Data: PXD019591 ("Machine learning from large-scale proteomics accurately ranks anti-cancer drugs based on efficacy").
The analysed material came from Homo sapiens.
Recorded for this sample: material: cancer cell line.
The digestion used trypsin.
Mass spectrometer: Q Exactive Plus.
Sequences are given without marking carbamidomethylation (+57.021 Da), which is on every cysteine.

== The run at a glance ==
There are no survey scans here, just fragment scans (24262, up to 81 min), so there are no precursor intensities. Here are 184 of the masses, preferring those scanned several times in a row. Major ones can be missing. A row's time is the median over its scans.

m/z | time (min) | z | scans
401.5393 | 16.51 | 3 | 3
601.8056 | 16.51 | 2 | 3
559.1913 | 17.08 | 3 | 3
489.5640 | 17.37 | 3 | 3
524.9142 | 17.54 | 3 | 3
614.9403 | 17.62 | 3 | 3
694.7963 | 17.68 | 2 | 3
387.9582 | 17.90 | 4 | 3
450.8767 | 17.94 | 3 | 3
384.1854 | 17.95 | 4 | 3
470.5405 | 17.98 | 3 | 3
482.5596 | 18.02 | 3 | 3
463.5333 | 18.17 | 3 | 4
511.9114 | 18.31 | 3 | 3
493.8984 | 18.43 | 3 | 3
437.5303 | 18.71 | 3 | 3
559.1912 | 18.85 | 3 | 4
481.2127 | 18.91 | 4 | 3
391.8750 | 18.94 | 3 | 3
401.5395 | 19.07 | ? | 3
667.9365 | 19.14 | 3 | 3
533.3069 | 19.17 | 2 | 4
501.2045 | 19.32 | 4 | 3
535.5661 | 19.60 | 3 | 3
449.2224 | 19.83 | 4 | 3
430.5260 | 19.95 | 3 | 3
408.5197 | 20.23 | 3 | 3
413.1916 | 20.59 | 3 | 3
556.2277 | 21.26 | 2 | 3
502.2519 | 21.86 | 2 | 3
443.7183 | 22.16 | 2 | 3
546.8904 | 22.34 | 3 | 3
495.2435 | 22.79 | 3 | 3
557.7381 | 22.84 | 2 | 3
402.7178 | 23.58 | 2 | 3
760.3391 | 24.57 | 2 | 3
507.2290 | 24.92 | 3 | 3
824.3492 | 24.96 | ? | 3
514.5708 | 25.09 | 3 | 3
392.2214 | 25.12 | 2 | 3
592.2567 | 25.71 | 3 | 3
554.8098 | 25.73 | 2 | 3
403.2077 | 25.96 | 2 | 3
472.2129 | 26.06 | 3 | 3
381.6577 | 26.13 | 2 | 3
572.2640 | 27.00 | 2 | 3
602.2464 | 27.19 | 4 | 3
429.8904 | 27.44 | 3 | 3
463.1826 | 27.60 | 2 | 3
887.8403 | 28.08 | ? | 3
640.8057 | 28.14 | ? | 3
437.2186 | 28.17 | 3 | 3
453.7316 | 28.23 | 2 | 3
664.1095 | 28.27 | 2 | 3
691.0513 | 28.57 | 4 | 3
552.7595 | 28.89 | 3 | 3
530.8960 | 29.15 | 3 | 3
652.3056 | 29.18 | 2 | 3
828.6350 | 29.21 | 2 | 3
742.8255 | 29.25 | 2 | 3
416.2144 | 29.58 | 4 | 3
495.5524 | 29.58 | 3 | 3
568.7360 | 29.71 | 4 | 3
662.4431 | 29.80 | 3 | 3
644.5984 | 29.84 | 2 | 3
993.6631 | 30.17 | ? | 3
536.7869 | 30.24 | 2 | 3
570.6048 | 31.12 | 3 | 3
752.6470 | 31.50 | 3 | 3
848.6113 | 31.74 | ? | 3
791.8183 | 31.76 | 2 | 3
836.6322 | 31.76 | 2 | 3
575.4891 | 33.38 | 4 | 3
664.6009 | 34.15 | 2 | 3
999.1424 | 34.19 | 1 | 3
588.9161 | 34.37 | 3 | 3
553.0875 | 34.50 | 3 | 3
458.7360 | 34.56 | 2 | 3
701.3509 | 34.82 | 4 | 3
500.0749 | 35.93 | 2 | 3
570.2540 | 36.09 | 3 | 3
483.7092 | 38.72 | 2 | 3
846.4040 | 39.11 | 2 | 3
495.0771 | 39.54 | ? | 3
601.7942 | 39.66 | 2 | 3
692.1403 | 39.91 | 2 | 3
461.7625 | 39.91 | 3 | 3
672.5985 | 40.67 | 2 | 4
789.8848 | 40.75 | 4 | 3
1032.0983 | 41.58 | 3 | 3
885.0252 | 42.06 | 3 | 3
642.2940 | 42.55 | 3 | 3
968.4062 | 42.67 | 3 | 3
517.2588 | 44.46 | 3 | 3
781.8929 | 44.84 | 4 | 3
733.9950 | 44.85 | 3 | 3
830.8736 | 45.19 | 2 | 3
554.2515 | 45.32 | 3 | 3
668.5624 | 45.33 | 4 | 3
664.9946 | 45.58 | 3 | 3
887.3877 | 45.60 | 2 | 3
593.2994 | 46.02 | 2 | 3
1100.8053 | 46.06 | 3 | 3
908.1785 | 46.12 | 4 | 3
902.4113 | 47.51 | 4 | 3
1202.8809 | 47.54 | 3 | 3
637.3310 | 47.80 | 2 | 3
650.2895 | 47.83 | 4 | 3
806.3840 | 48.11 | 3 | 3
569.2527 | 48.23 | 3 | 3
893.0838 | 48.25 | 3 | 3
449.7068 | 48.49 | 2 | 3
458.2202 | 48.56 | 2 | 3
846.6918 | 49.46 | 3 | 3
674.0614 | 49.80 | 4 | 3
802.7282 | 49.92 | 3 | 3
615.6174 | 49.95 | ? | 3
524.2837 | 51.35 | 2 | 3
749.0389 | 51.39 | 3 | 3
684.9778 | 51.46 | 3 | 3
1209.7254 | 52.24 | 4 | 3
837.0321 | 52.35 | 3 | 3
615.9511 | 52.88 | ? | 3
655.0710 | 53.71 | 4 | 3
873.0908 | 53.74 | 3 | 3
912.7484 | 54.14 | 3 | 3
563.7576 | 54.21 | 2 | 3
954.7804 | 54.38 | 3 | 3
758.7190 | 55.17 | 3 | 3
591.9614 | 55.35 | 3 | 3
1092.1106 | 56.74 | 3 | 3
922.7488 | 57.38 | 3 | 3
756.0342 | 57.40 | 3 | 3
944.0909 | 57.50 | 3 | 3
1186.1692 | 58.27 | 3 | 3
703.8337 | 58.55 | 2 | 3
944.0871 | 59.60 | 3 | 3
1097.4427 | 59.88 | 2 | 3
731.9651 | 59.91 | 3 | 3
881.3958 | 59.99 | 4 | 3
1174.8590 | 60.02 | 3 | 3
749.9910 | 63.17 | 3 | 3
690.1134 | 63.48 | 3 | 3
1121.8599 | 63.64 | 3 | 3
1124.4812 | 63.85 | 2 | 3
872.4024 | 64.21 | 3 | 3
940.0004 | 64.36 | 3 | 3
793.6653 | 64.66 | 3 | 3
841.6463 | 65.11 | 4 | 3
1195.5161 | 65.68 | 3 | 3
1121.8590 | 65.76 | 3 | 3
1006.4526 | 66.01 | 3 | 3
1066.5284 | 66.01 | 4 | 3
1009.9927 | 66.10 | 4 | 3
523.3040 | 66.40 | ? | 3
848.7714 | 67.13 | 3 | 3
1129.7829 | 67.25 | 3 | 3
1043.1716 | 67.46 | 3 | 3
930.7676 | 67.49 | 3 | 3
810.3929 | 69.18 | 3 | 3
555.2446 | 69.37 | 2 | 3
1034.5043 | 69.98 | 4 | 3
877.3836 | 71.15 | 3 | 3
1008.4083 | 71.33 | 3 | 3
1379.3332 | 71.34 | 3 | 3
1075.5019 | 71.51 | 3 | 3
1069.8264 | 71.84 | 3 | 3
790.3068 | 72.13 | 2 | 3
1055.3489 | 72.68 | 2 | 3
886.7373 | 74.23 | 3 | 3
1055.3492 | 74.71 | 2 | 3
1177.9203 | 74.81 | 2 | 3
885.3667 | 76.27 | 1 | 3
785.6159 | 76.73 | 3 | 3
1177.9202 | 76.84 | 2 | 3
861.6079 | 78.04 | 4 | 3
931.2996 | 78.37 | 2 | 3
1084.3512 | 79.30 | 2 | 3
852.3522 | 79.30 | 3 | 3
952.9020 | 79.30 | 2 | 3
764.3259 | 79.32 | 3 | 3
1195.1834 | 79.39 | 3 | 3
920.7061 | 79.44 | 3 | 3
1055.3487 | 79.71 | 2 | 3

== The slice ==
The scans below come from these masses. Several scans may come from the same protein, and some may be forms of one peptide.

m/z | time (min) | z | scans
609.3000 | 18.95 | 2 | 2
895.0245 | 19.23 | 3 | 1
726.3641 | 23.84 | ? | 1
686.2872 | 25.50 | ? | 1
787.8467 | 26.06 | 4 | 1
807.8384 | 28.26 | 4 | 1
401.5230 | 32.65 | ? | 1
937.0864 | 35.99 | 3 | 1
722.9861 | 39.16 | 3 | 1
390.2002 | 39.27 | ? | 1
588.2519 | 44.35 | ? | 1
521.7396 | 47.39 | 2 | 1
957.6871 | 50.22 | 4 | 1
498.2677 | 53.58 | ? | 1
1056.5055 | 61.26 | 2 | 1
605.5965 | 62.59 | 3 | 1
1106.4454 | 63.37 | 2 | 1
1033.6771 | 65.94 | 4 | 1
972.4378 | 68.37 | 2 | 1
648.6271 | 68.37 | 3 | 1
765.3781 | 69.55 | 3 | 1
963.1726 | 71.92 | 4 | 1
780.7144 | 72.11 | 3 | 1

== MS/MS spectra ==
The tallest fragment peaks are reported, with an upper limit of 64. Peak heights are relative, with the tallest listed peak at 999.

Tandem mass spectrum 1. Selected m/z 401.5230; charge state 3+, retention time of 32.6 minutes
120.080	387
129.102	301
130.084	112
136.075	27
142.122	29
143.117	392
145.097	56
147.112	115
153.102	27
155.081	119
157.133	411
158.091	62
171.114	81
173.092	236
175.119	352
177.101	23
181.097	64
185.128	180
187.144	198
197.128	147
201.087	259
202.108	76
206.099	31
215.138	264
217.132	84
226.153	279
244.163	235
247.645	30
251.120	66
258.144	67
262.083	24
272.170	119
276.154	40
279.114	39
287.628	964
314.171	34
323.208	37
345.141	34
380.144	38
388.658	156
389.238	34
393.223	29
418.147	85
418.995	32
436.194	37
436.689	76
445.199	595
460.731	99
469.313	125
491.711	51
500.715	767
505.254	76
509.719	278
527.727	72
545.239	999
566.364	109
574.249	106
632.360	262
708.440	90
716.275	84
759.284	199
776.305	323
Likeliest peptide: LAELSDY(ph)RR
Reliability: almost certain
From: RNA-binding protein 14 (RBM14, Q96PK6)
Identified fragments:
136.075 → imm Y
157.133 → a2
158.091 → y1-NH3
173.092 → internal AE-CO
175.119 → y1
185.128 → b2
201.087 → internal AE
279.114 → y3-NH3++
287.628 → y3++
314.171 → b3
345.141 → y4++
380.144 → y5-NH3++
388.658 → y5++
436.194 → y6-H2O++
436.689 → y6-NH3++
445.199 → y6++
500.715 → y7-H2O++
509.719 → y7++
545.239 → y8++
574.249 → y3
759.284 → y5-NH3
776.305 → y5

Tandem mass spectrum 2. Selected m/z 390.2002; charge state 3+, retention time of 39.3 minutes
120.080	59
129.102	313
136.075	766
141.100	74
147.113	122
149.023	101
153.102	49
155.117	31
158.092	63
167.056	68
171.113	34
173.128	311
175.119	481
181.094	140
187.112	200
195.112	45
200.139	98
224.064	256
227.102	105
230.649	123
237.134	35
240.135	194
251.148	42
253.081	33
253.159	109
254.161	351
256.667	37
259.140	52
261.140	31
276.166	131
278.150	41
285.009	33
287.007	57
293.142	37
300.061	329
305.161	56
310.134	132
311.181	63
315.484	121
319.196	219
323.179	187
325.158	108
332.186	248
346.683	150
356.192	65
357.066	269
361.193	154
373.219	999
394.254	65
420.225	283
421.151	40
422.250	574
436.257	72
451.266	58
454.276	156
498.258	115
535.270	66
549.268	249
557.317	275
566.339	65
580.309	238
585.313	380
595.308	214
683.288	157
Likeliest peptide: RPS(ph)VYLPTR
Reliability: almost certain
From: DET1- and DDB1-associated protein 1 (DDA1, Q9BW61)
Identified fragments:
136.075 → imm Y
158.092 → y1-NH3
175.119 → y1
187.112 → y3++
237.134 → b2-NH3
254.161 → b2
259.140 → y2-NH3
276.166 → y2
323.179 → b3-H3PO4
356.192 → y3-NH3
373.219 → y3
422.250 → b4-H3PO4
585.313 → b5-H3PO4
683.288 → b5

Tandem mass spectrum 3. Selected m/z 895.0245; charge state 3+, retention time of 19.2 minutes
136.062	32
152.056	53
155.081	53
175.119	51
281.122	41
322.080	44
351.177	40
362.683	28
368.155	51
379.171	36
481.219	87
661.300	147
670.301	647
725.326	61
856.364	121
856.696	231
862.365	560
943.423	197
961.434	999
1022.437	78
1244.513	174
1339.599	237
Likeliest peptide: PGS(ph)GSSSGSSNSGSQPGSHPGSQSGSGER
Reliability: less likely
Close rivals: PGSGS(ph)SSGSSNSGSQPGSHPGSQSGSGER (less likely); PGSGSSS(ph)GSSNSGSQPGSHPGSQSGSGER (less likely); PGSGSS(ph)SGSSNSGSQPGSHPGSQSGSGER (less likely)
The doubt is over which residue is modified.
From: Mitogen-activated protein kinase kinase kinase kinase 4 (MAP4K4, O95819), if the peptide is right
Identified fragments (top candidate):
155.081 → b2
175.119 → y1
281.122 → b4-H3PO4
322.080 → b3
368.155 → b5-H3PO4
379.171 → internal PGSH
481.219 → y10++
661.300 → y14-H2O++
670.301 → y14++
725.326 → y15-H2O++
862.365 → p-H3PO4+++
943.423 → y10-H2O
961.434 → y10
1022.437 → y22++
1244.513 → y28-H3PO4++
1339.599 → y14

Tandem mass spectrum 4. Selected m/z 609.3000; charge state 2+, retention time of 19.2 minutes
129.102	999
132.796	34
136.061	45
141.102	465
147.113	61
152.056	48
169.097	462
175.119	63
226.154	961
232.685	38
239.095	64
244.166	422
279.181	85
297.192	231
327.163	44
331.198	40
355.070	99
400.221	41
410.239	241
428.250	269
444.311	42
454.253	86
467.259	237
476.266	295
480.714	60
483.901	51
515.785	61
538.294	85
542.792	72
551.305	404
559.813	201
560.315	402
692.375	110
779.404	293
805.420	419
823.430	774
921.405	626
Likeliest peptide: APKPQTS(ph)PSPK
Reliability: more likely than not
Close rivals: APKPQT(ph)SPSPK (less likely)
The doubt is over which residue is modified.
From: Adenylyl cyclase-associated protein 1 (CAP1, Q01518)
Identified fragments (top candidate):
129.102 → y1-H2O
141.102 → a2
147.113 → y1
169.097 → b2
226.154 → y2-H2O
244.166 → y2
279.181 → b3-H2O
297.192 → b3
331.198 → y3
410.239 → y4-H2O
428.250 → y4
476.266 → y9-H3PO4++
560.315 → p-H3PO4++
692.375 → b7-H3PO4
823.430 → y8-H3PO4
921.405 → y8

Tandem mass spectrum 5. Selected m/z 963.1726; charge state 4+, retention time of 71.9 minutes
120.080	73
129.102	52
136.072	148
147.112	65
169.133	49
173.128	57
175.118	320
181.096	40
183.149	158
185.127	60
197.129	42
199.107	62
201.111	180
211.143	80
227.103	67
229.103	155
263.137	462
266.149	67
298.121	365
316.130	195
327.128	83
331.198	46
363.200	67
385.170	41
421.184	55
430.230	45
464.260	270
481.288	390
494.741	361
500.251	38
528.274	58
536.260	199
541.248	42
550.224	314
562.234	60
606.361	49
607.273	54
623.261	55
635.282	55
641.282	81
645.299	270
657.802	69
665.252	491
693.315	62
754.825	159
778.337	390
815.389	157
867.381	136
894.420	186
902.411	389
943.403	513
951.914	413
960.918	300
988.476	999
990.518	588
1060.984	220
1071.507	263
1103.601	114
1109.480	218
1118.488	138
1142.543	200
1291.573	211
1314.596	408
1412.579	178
Likeliest peptide: QRLT(ph)PRPSPS(ph)PMIESTPMSIAGDAT(ph)PLLDEMDR
Reliability: less likely
Close rivals: QRLT(ph)PRPS(ph)PSPMIESTPMSIAGDAT(ph)PLLDEMDR (less likely)
The doubt is over which residue is modified.
From: Transcription elongation factor SPT6 (SUPT6H, Q7KZ85), if the peptide is right
Identified fragments (top candidate):
175.118 → y1
181.096 → internal TP-H2O
183.149 → internal PL-CO
185.127 → internal IA
199.107 → internal TP
211.143 → internal PL
298.121 → internal PMS-H2O
316.130 → internal PMS
421.184 → y3
481.288 → b4-H3PO4
494.741 → y8++
500.251 → internal PMSIA
536.260 → y9-H3PO4++
541.248 → b13+++
550.224 → y4
562.234 → b4-NH3
657.802 → y12-H3PO4++
665.252 → y5
693.315 → y13-H3PO4++
754.825 → b12++
778.337 → y6
815.389 → b6-NH3
867.381 → b14-NH3++
960.918 → b16-H2O++
988.476 → y8
1071.507 → y9-H3PO4
1118.488 → b19-H2O++
1142.543 → y10-H3PO4
1314.596 → y12-H3PO4
1412.579 → y12

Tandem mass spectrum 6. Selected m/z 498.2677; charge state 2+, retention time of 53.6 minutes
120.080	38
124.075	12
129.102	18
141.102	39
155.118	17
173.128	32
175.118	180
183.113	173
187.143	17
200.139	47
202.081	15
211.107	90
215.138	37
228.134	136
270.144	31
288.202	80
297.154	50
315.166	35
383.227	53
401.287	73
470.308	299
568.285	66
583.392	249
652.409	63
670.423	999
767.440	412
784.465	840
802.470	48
Likeliest peptide: INSLS(ph)LIR
Reliability: almost certain
From: Hyccin 2 (HYCC2, Q8IXS8)
Identified fragments:
175.118 → y1
200.139 → a2
202.081 → internal NS
211.107 → b2-NH3
228.134 → b2
288.202 → y2
297.154 → b3-H2O
315.166 → b3
401.287 → y3
470.308 → y4-H3PO4
568.285 → y4
583.392 → y5-H3PO4
670.423 → y6-H3PO4
784.465 → y7-H3PO4

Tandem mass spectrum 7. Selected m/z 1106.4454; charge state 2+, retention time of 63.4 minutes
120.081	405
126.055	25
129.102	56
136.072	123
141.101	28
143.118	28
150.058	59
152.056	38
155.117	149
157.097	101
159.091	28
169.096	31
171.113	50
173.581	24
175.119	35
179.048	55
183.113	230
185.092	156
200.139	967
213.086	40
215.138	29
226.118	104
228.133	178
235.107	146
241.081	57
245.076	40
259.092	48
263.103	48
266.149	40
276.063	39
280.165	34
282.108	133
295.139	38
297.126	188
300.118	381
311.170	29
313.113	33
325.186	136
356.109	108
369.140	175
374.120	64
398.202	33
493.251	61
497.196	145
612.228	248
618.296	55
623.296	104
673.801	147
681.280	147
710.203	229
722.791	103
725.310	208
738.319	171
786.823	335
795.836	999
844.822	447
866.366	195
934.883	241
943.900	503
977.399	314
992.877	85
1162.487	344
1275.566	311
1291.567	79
Likeliest peptide: NLPSDS(ph)QDLGQHGLEEDFM
Reliability: about even
Close rivals: NLPS(ph)DSQDLGQHGLEEDFM (less likely)
The doubt is over which residue is modified.
From: Serglycin (SRGN, P10124), if the peptide is right
Identified fragments (top candidate):
120.081 → imm F
150.058 → y1
200.139 → a2
228.133 → b2
282.108 → internal PSD-H2O
297.126 → y2
300.118 → internal PSD
325.186 → b3
356.109 → internal EED-H2O
374.120 → internal EED
710.203 → internal PSDS(ph)QD
943.900 → y17-H3PO4++
977.399 → y8
992.877 → y17++
1162.487 → y10
1275.566 → y11

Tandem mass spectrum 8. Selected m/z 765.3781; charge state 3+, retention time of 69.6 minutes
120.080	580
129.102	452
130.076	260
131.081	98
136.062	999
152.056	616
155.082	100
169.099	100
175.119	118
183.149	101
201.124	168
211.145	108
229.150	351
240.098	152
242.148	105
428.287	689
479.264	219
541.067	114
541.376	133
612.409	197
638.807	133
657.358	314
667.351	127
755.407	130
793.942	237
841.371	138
Likeliest peptide: none found

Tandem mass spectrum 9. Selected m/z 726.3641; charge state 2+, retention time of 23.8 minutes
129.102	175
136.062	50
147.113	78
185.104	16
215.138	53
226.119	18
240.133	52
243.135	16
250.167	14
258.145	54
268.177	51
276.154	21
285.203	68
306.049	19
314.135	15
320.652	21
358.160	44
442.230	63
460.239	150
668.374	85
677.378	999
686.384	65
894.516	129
Likeliest peptide: KRPASLS(ph)TAPSEK
Reliability: less likely
Close rivals: KRPAS(ph)LSTAPSEK (less likely); KRPASLST(ph)APSEK (less likely)
The doubt is over which residue is modified.
From: Centrosomal protein of 131 kDa (CEP131, Q9UPN4)
Identified fragments (top candidate):
129.102 → y1-H2O
147.113 → y1
258.145 → y2-H2O
268.177 → b2-NH3
276.154 → y2
285.203 → b2
314.135 → internal PSE
442.230 → y4-H2O
460.239 → y4
677.378 → p-H3PO4++
894.516 → b9-H3PO4

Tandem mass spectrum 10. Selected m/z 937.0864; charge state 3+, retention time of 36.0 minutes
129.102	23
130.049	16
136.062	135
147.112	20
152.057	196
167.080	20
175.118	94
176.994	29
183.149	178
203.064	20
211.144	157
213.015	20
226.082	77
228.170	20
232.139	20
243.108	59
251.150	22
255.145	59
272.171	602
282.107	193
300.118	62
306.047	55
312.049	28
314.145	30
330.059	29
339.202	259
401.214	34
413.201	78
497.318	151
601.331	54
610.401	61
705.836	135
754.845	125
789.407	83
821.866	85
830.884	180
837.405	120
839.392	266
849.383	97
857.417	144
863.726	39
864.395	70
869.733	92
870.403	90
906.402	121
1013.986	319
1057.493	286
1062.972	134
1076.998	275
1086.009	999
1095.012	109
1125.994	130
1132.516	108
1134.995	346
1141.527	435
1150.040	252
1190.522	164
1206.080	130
Likeliest peptide: DSPLQGSGQQNSQAGQRNS(ph)TSSIEPR
Reliability: about even
Close rivals: DSPLQGSGQQNS(ph)QAGQRNSTSSIEPR (about even)
The doubt is over which residue is modified.
From: a variant or close relative of Mitogen-activated protein kinase kinase kinase kinase 4 (MAP4K4, O95819)
Identified fragments (top candidate):
175.118 → y1
183.149 → internal PL-CO
203.064 → b2
211.144 → internal PL
243.108 → internal QN
255.145 → y2-NH3
272.171 → y2
282.107 → b3-H2O
300.118 → b3
314.145 → internal GQQ
339.202 → internal PLQ
401.214 → y3
413.201 → b4
601.331 → y5
789.407 → y7
849.383 → y15++
857.417 → y16-H3PO4++
869.733 → y24+++
870.403 → b9
906.402 → y16++
1013.986 → y19-H3PO4++
1057.493 → y20-H3PO4++
1062.972 → y19++
1086.009 → y21-H3PO4++
1125.994 → y21-H2O++
1134.995 → y21++
1150.040 → y22-H3PO4++
1190.522 → y22-NH3++

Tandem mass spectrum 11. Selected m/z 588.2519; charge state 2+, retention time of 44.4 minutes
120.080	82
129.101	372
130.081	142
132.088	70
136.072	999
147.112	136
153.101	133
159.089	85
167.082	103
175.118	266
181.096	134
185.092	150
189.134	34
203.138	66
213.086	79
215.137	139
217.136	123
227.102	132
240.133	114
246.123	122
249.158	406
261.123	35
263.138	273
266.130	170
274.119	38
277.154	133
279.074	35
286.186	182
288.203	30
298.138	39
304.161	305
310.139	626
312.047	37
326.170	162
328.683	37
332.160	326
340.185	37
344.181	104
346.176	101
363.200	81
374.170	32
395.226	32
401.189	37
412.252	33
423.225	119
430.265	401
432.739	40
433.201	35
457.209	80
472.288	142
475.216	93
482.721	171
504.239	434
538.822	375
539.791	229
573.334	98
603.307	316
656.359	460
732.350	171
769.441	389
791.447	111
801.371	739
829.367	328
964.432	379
Likeliest peptide: LYS(ph)EVAEER
Reliability: almost certain
From: Centrosomal protein of 131 kDa (CEP131, Q9UPN4)
Identified fragments:
175.118 → y1
249.158 → a2
277.154 → b2
304.161 → y2
346.176 → b3-H3PO4
401.189 → y7-H3PO4++
433.201 → y3
475.216 → b4-H3PO4
482.721 → y8-H3PO4++
504.239 → y4
603.307 → y5
732.350 → y6
801.371 → y7-H3PO4
964.432 → y8-H3PO4

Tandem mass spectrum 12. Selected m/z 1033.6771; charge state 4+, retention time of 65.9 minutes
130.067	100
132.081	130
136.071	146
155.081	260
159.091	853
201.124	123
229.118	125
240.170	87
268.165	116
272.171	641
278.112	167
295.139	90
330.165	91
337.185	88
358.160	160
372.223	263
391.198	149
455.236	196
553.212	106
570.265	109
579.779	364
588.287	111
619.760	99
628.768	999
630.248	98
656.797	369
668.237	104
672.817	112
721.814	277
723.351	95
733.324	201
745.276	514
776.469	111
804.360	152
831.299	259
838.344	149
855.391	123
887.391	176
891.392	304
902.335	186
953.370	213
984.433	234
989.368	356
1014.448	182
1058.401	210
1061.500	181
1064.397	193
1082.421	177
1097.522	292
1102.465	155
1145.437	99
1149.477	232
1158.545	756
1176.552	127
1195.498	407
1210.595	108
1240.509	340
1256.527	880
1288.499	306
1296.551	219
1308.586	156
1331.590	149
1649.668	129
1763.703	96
Likeliest peptide: DTFEHDPSESIDEFNKSS(ph)ATSGDIWPGLSAYDNS(ph)PR
Reliability: less likely
Close rivals: DTFEHDPSESIDEFNKSSATS(ph)GDIWPGLSAYDNS(ph)PR (less likely); DTFEHDPSESIDEFNKS(ph)SATSGDIWPGLSAYDNS(ph)PR (less likely); DTFEHDPSESIDEFNKSSAT(ph)SGDIWPGLSAYDNS(ph)PR (less likely)
The doubt is over which residue is modified.
From: Bcl-2-associated transcription factor 1 (BCLAF1, Q9NYF8)
Identified fragments (top candidate):
155.081 → internal PG
159.091 → imm W
201.124 → internal SI
229.118 → internal ID
268.165 → internal PGL
272.171 → y2
330.165 → internal ESI
358.160 → internal IDE
455.236 → y4-H3PO4
553.212 → y4
570.265 → y5-H3PO4
579.779 → y11-H3PO4++
619.760 → y11-H2O++
628.768 → y11++
630.248 → b5
668.237 → y5
672.817 → y12-H3PO4++
721.814 → y12++
733.324 → y6-H3PO4
745.276 → b6
804.360 → y7-H3PO4
831.299 → y6
891.392 → y8-H3PO4
902.335 → y7
989.368 → y8
1058.401 → b9
1061.500 → y10-H3PO4
1064.397 → b18-H2O++
1102.465 → y9
1145.437 → b10
1158.545 → y11-H3PO4
1240.509 → b11-H2O
1256.527 → y11
1296.551 → b24-H3PO4++
1649.668 → b14
1763.703 → b15

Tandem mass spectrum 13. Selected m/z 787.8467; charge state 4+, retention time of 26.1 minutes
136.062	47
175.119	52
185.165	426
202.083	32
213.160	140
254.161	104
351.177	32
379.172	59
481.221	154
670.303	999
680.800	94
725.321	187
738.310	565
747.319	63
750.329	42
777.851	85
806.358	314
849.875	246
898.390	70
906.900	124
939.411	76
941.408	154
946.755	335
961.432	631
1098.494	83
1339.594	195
Likeliest peptide: LVPRPGSGSSSGSS(ph)NSGSQPGSHPGSQSGSGER
Reliability: less likely
Close rivals: LVPRPGS(ph)GSSSGSSNSGSQPGSHPGSQSGSGER (less likely); LVPRPGSGSSS(ph)GSSNSGSQPGSHPGSQSGSGER (less likely); LVPRPGSGS(ph)SSGSSNSGSQPGSHPGSQSGSGER (less likely)
The doubt is over which residue is modified.
From: Mitogen-activated protein kinase kinase kinase kinase 4 (MAP4K4, O95819), if the peptide is right
Identified fragments (top candidate):
175.119 → y1
185.165 → a2
202.083 → internal NS
213.160 → b2
254.161 → internal PR
379.172 → internal PGSH
481.221 → y10++
670.303 → y14++
725.321 → y15-H2O++
777.851 → y16++
806.358 → y17++
849.875 → y18++
898.390 → y19-NH3++
906.900 → y19++
941.408 → y20-H3PO4++
961.432 → y10
1098.494 → y11
1339.594 → y14

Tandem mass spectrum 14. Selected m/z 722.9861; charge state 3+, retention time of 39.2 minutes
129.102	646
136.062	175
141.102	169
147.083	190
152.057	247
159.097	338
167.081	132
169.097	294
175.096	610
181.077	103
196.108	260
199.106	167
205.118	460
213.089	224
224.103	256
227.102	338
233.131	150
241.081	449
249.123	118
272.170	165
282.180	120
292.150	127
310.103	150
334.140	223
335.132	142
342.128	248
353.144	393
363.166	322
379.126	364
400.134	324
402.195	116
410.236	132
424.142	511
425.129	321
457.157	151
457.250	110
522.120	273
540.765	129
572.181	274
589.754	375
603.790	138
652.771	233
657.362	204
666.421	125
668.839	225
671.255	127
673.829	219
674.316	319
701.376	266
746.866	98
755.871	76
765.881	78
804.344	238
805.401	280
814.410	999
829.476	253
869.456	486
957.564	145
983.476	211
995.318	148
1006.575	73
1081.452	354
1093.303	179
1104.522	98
Likeliest peptide: QES(ph)DPEDDDVKKPALQSSV
Reliability: highly likely
From: Pinin (PNN, Q9H307)
Identified fragments:
205.118 → y2
241.081 → b2-NH3
282.180 → internal PAL
292.150 → y3
342.128 → internal DPE
402.195 → y4-H2O
410.236 → internal PALQ
457.157 → internal DPED
522.120 → b4-H2O
572.181 → internal PEDDD
701.376 → y7
765.881 → y14++
805.401 → y15-H2O++
814.410 → y15++
829.476 → y8
957.564 → y9
1093.303 → b9-H2O

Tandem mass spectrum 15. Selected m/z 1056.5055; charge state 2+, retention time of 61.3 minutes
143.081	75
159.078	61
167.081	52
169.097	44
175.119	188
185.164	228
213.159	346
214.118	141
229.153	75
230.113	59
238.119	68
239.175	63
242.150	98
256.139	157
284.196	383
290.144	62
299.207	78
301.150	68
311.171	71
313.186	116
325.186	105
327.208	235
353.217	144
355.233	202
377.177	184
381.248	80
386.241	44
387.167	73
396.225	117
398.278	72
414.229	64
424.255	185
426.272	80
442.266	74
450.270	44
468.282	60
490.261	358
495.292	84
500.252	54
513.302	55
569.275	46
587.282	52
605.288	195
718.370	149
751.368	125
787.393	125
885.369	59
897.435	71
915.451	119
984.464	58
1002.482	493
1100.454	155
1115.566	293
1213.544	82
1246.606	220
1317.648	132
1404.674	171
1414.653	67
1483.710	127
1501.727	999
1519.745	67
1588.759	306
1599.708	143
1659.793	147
Likeliest peptide: LVAAASPSAMLSQS(ph)LDLSDR
Reliability: almost certain
From: Unconventional myosin-IXb (MYO9B, Q13459)
Identified fragments:
143.081 → internal AA
159.078 → internal AS
175.119 → y1
185.164 → a2
213.159 → b2
214.118 → internal AAA
230.113 → internal AAS
242.150 → internal VAA
284.196 → b3
290.144 → y2
301.150 → internal AAAS
313.186 → internal VAAA
355.233 → b4
377.177 → y3
387.167 → internal PSAM
398.278 → a5
426.272 → b5
490.261 → y4
495.292 → b6-H2O
500.252 → internal PSAML
513.302 → b6
587.282 → y5-H2O
605.288 → y5
718.370 → y6
751.368 → y14-H3PO4++
787.393 → y7-H3PO4
885.369 → y7
915.451 → y8-H3PO4
1002.482 → y9-H3PO4
1100.454 → y9
1115.566 → y10-H3PO4
1213.544 → y10
1246.606 → y11-H3PO4
1317.648 → y12-H3PO4
1404.674 → y13-H3PO4
1501.727 → y14-H3PO4
1588.759 → y15-H3PO4
1599.708 → y14
1659.793 → y16-H3PO4

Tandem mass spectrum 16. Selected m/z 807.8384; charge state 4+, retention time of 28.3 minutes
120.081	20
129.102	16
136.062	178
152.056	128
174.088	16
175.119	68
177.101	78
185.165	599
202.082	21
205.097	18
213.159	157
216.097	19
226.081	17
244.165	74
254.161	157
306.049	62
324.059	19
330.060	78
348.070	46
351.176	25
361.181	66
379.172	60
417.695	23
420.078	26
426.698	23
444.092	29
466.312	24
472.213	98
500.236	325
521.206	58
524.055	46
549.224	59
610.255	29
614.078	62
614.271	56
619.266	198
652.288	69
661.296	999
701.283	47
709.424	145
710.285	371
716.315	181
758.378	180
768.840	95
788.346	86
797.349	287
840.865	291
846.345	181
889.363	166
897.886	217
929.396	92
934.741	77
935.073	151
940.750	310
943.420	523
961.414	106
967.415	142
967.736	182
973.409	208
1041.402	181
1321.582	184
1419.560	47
Likeliest peptide: LVPRPGS(ph)GSSSGSSNSGSQPGSHPGSQS(ph)GSGER
Reliability: less likely
Close rivals: LVPRPGS(ph)GSSSGSSNSGSQPGSHPGSQSGS(ph)GER (less likely); LVPRPGSGS(ph)SSGSSNSGSQPGSHPGSQS(ph)GSGER (less likely); LVPRPGSGSS(ph)SGSSNSGSQPGSHPGSQS(ph)GSGER (less likely)
The doubt is over which residue is modified.
From: Mitogen-activated protein kinase kinase kinase kinase 4 (MAP4K4, O95819), if the peptide is right
Identified fragments (top candidate):
174.088 → internal SN-CO
175.119 → y1
185.165 → a2
202.082 → internal SN
213.159 → b2
216.097 → y4-NH3++
254.161 → internal PR
361.181 → y3
379.172 → internal PGSH
466.312 → b4
472.213 → y10-H3PO4++
521.206 → y10++
661.296 → y14-H3PO4++
701.283 → y14-H2O++
710.285 → y14++
768.840 → y16-H3PO4++
797.349 → y17-H3PO4++
840.865 → y18-H3PO4++
846.345 → y17++
897.886 → y19-H3PO4++
943.420 → y10-H3PO4
1041.402 → y10
1321.582 → y14-H3PO4
1419.560 → y14

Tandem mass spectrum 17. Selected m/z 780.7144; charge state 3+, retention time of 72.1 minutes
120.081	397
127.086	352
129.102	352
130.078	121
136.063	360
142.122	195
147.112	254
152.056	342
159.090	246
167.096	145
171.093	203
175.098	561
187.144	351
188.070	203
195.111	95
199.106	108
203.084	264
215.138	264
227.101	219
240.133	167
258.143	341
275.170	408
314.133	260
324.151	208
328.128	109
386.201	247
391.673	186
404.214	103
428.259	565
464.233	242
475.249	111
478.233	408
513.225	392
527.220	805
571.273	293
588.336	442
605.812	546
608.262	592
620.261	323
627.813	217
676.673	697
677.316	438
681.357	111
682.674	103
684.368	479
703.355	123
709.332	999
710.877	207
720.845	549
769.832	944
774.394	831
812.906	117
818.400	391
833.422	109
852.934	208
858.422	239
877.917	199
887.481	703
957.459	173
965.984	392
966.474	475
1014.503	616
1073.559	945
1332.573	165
Likeliest peptide: LTPPESQS(ph)PLHWLADLAEQK
Reliability: highly likely
Close rivals: LTPPES(ph)QSPLHWLADLAEQK (less likely)
The doubt is over which residue is modified.
From: Probable JmjC domain-containing histone demethylation protein 2C (JMJD1C, Q15652)
Identified fragments (top candidate):
129.102 → y1-H2O
147.112 → y1
159.090 → imm W
187.144 → a2
215.138 → b2
258.143 → y2-NH3
275.170 → y2
314.133 → internal PES
386.201 → y3-H2O
404.214 → y3
475.249 → y4
588.336 → y5
605.812 → y10++
703.355 → y6
709.332 → y18+++
710.877 → y12++
774.394 → y7
852.934 → y15-H3PO4++
887.481 → y8
965.984 → y17-H3PO4++
1014.503 → y18-H3PO4++
1073.559 → y9

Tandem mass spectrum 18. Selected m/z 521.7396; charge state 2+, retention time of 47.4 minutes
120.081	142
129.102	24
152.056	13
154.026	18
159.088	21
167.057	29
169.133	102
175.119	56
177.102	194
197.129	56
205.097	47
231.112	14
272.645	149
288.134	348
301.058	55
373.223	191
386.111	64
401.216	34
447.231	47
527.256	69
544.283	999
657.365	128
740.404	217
Likeliest peptide: GFT(ph)LPSNAR
Reliability: almost certain
From: Centrosomal protein of 131 kDa (CEP131, Q9UPN4)
Identified fragments:
120.081 → imm F
175.119 → y1
177.102 → a2
205.097 → b2
272.645 → y5++
288.134 → b3-H3PO4
386.111 → b3
401.216 → b4-H3PO4
447.231 → y4
527.256 → y5-NH3
544.283 → y5
657.365 → y6
740.404 → y7-H3PO4

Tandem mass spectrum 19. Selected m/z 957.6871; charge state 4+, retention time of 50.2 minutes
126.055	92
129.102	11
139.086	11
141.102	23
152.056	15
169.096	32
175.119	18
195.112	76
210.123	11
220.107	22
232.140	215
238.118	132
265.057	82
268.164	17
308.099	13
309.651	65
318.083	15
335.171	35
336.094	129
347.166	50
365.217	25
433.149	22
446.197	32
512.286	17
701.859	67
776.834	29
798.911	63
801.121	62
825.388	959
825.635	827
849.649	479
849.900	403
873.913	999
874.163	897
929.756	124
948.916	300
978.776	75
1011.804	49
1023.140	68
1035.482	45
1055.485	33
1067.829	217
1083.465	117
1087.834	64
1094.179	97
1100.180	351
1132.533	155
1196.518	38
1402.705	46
Likeliest peptide: S(ph)PAPPPPAVFPAARPEPGDGLSSPAGGSYETGDRDDGR
Reliability: highly likely
From: Myocyte-specific enhancer factor 2D (MEF2D, Q14814)
Identified fragments:
175.119 → y1
232.140 → y2
238.118 → b3-H3PO4
265.057 → b2
268.164 → internal PAV
308.099 → a3
309.651 → y5++
318.083 → b3-H2O
335.171 → b4-H3PO4
336.094 → b3
347.166 → y3
365.217 → internal PPAV
433.149 → b4
446.197 → y8++
512.286 → internal PPAVF
776.834 → y15++
873.913 → y35++++
874.163 → y35++++ 13C
929.756 → y28+++
948.916 → y19++
978.776 → y29+++
1011.804 → y30+++
1035.482 → y31+++
1067.829 → y32+++
1083.465 → y22++
1100.180 → y33+++
1132.533 → y34+++
1196.518 → y24++

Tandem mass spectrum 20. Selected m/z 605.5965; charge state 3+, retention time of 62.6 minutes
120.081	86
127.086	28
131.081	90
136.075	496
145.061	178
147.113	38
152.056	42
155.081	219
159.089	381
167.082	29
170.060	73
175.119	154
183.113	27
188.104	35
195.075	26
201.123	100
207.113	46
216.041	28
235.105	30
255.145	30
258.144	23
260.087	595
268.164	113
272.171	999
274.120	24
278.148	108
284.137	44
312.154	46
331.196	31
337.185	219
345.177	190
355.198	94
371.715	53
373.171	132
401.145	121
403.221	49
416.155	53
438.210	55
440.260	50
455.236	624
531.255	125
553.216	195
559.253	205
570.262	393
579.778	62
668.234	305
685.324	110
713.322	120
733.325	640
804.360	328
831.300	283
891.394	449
Likeliest peptide: SGDIWPGLSAYDNS(ph)PR
Reliability: almost certain
From: Bcl-2-associated transcription factor 1 (BCLAF1, Q9NYF8)
Identified fragments:
127.086 → internal PG-CO
136.075 → imm Y
145.061 → b2
155.081 → internal PG
159.089 → imm W
175.119 → y1
183.113 → internal LS-H2O
201.123 → internal LS
207.113 → internal AY-CO
235.105 → internal AY
255.145 → y2-NH3
258.144 → internal GLS
260.087 → b3
268.164 → internal PGL
272.171 → y2
284.137 → internal WP
345.177 → a4
355.198 → internal PGLS
373.171 → b4
416.155 → y6++
455.236 → y4-H3PO4
531.255 → y10-H3PO4++
553.216 → y4
559.253 → b5
570.262 → y5-H3PO4
579.778 → y11-H3PO4++
668.234 → y5
713.322 → b7
733.325 → y6-H3PO4
804.360 → y7-H3PO4
831.300 → y6
891.394 → y8-H3PO4

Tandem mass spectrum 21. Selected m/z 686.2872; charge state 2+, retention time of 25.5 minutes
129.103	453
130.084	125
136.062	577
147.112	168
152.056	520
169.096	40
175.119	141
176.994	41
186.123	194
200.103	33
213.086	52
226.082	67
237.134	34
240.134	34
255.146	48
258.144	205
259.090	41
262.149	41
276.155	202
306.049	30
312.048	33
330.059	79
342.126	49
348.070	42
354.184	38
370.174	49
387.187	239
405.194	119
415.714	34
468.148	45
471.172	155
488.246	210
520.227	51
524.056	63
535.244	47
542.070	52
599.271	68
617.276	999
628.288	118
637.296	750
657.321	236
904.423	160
Likeliest peptide: KGS(ph)DSSIPDEEK
Reliability: almost certain
From: Probable JmjC domain-containing histone demethylation protein 2C (JMJD1C, Q15652)
Identified fragments:
129.103 → y1-H2O
130.084 → y1-NH3
147.112 → y1
169.096 → b2-NH3
186.123 → b2
213.086 → internal PD
255.146 → b3-H3PO4
258.144 → y2-H2O
259.090 → internal EE
276.155 → y2
342.126 → internal PDE
370.174 → b4-H3PO4
387.187 → y3-H2O
405.194 → y3
468.148 → b4
471.172 → internal PDEE
520.227 → y4
599.271 → y5-H2O
617.276 → y5
637.296 → p-H3PO4++
657.321 → b7-H3PO4
904.423 → y8

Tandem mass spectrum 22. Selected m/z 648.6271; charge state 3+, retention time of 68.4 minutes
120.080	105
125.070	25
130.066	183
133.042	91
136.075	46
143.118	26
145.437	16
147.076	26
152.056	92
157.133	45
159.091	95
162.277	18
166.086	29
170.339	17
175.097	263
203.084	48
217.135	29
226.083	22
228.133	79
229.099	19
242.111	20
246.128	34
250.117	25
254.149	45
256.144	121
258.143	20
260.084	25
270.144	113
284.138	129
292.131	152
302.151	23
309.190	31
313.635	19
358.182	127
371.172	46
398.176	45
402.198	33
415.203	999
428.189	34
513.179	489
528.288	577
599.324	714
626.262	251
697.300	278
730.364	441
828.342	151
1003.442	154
Likeliest peptide: SSLNSSPWSGLMALGNS(ph)R
Reliability: highly likely
From: Dolichyl-diphosphooligosaccharide--protein glycosyltransferase subunit STT3B (STT3B, Q8TCJ2)
Identified fragments:
147.076 → a2
159.091 → imm W
203.084 → internal MA
228.133 → internal LN
256.144 → internal PW-CO
258.143 → internal SGL
270.144 → b3-H2O
284.138 → internal PW
302.151 → internal GLM
313.635 → y5++
358.182 → y3-H3PO4
371.172 → internal SPW
402.198 → b4
415.203 → y4-H3PO4
428.189 → internal PWSG
513.179 → y4
528.288 → y5-H3PO4
599.324 → y6-H3PO4
626.262 → y5
697.300 → y6
730.364 → y7-H3PO4
828.342 → y7
1003.442 → b10

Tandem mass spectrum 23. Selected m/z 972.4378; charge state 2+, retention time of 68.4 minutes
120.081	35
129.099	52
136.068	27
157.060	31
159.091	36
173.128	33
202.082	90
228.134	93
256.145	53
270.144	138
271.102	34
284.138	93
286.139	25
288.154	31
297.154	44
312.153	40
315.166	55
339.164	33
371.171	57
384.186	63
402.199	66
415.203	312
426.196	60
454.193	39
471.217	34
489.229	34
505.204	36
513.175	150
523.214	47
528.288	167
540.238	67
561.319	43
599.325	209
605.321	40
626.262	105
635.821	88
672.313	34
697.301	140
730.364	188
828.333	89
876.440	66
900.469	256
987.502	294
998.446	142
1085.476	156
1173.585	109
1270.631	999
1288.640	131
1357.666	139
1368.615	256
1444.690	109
Same neutral mass as scan 22, at another charge and at about the same time. Recurring here: that scan's b4, y4, y5, y6 and y7.
Likeliest peptide: SSLNSSPWSGLMALGNS(ph)R
Reliability: almost certain
From: Dolichyl-diphosphooligosaccharide--protein glycosyltransferase subunit STT3B (STT3B, Q8TCJ2)
Identified fragments:
157.060 → b2-H2O
159.091 → imm W
202.082 → internal NS
228.134 → internal LN
256.145 → internal PW-CO
270.144 → b3-H2O
284.138 → internal PW
288.154 → b3
297.154 → internal SLN-H2O
315.166 → internal SLN
371.171 → internal SPW
384.186 → b4-H2O
402.199 → b4
415.203 → y4-H3PO4
471.217 → b5-H2O
489.229 → b5
513.175 → y4
528.288 → y5-H3PO4
599.325 → y6-H3PO4
626.262 → y5
635.821 → y12-H3PO4++
672.313 → internal PWSGLM
697.301 → y6
730.364 → y7-H3PO4
828.333 → y7
900.469 → y9-H3PO4
987.502 → y10-H3PO4
998.446 → y9
1085.476 → y10
1173.585 → y11-H3PO4
1270.631 → y12-H3PO4
1357.666 → y13-H3PO4
1368.615 → y12
1444.690 → y14-H3PO4

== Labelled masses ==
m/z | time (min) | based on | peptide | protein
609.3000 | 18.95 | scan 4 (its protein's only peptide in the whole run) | APKPQTS(ph)PSPK (site uncertain) | CAP1 (rests on one peptide)
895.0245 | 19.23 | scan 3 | PGS(ph)GSSSGSSNSGSQPGSHPGSQSGSGER (only a guess) | MAP4K4, if the peptide is right
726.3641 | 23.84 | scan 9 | KRPASLS(ph)TAPSEK (site uncertain) | CEP131
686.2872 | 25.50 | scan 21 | KGS(ph)DSSIPDEEK | JMJD1C
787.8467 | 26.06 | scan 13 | LVPRPGSGSSSGSS(ph)NSGSQPGSHPGSQSGSGER (only a guess) | MAP4K4, if the peptide is right
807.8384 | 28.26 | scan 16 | LVPRPGS(ph)GSSSGSSNSGSQPGSHPGSQS(ph)GSGER (only a guess) | MAP4K4, if the peptide is right
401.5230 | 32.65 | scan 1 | LAELSDY(ph)RR | RBM14
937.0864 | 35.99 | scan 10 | DSPLQGSGQQNSQAGQRNS(ph)TSSIEPR (site uncertain) | a variant or close relative of MAP4K4
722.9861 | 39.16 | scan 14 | QES(ph)DPEDDDVKKPALQSSV | PNN
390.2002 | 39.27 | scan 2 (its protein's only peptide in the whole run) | RPS(ph)VYLPTR | DDA1 (rests on one peptide)
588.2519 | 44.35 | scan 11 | LYS(ph)EVAEER | CEP131
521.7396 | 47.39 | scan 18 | GFT(ph)LPSNAR | CEP131
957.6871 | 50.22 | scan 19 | S(ph)PAPPPPAVFPAARPEPGDGLSSPAGGSYETGDRDDGR | MEF2D
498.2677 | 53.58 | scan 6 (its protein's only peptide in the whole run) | INSLS(ph)LIR | HYCC2 (rests on one peptide)
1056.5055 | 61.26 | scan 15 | LVAAASPSAMLSQS(ph)LDLSDR | MYO9B
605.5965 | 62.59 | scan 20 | SGDIWPGLSAYDNS(ph)PR | BCLAF1
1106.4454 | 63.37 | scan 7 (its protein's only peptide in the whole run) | NLPSDS(ph)QDLGQHGLEEDFM (uncertain) | SRGN, if the peptide is right (rests on one peptide)
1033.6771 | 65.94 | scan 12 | DTFEHDPSESIDEFNKSS(ph)ATSGDIWPGLSAYDNS(ph)PR (site uncertain) | BCLAF1
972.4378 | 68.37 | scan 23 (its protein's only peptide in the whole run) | SSLNSSPWSGLMALGNS(ph)R | STT3B (rests on one peptide)
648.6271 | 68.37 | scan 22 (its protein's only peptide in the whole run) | SSLNSSPWSGLMALGNS(ph)R | STT3B (rests on one peptide)
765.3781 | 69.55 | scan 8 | unlabelled | -
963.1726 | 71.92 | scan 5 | QRLT(ph)PRPSPS(ph)PMIESTPMSIAGDAT(ph)PLLDEMDR (only a guess) | SUPT6H, if the peptide is right
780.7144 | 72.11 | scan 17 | LTPPESQS(ph)PLHWLADLAEQK (site uncertain) | JMJD1C

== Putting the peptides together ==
- Scans 9, 11 and 18: 3 peptides of Centrosomal protein of 131 kDa (CEP131, Q9UPN4). These scans cover residues 110-122, 135-143 and 796-804 of its 1083 residues.
- Scans 12 and 20: 2 peptides of Bcl-2-associated transcription factor 1 (BCLAF1, Q9NYF8). These scans cover residues 189-224 of its 920 residues.
- Scans 17 and 21: 2 peptides of Probable JmjC domain-containing histone demethylation protein 2C (JMJD1C, Q15652). These scans cover residues 315-326 and 2000-2019 of its 2540 residues.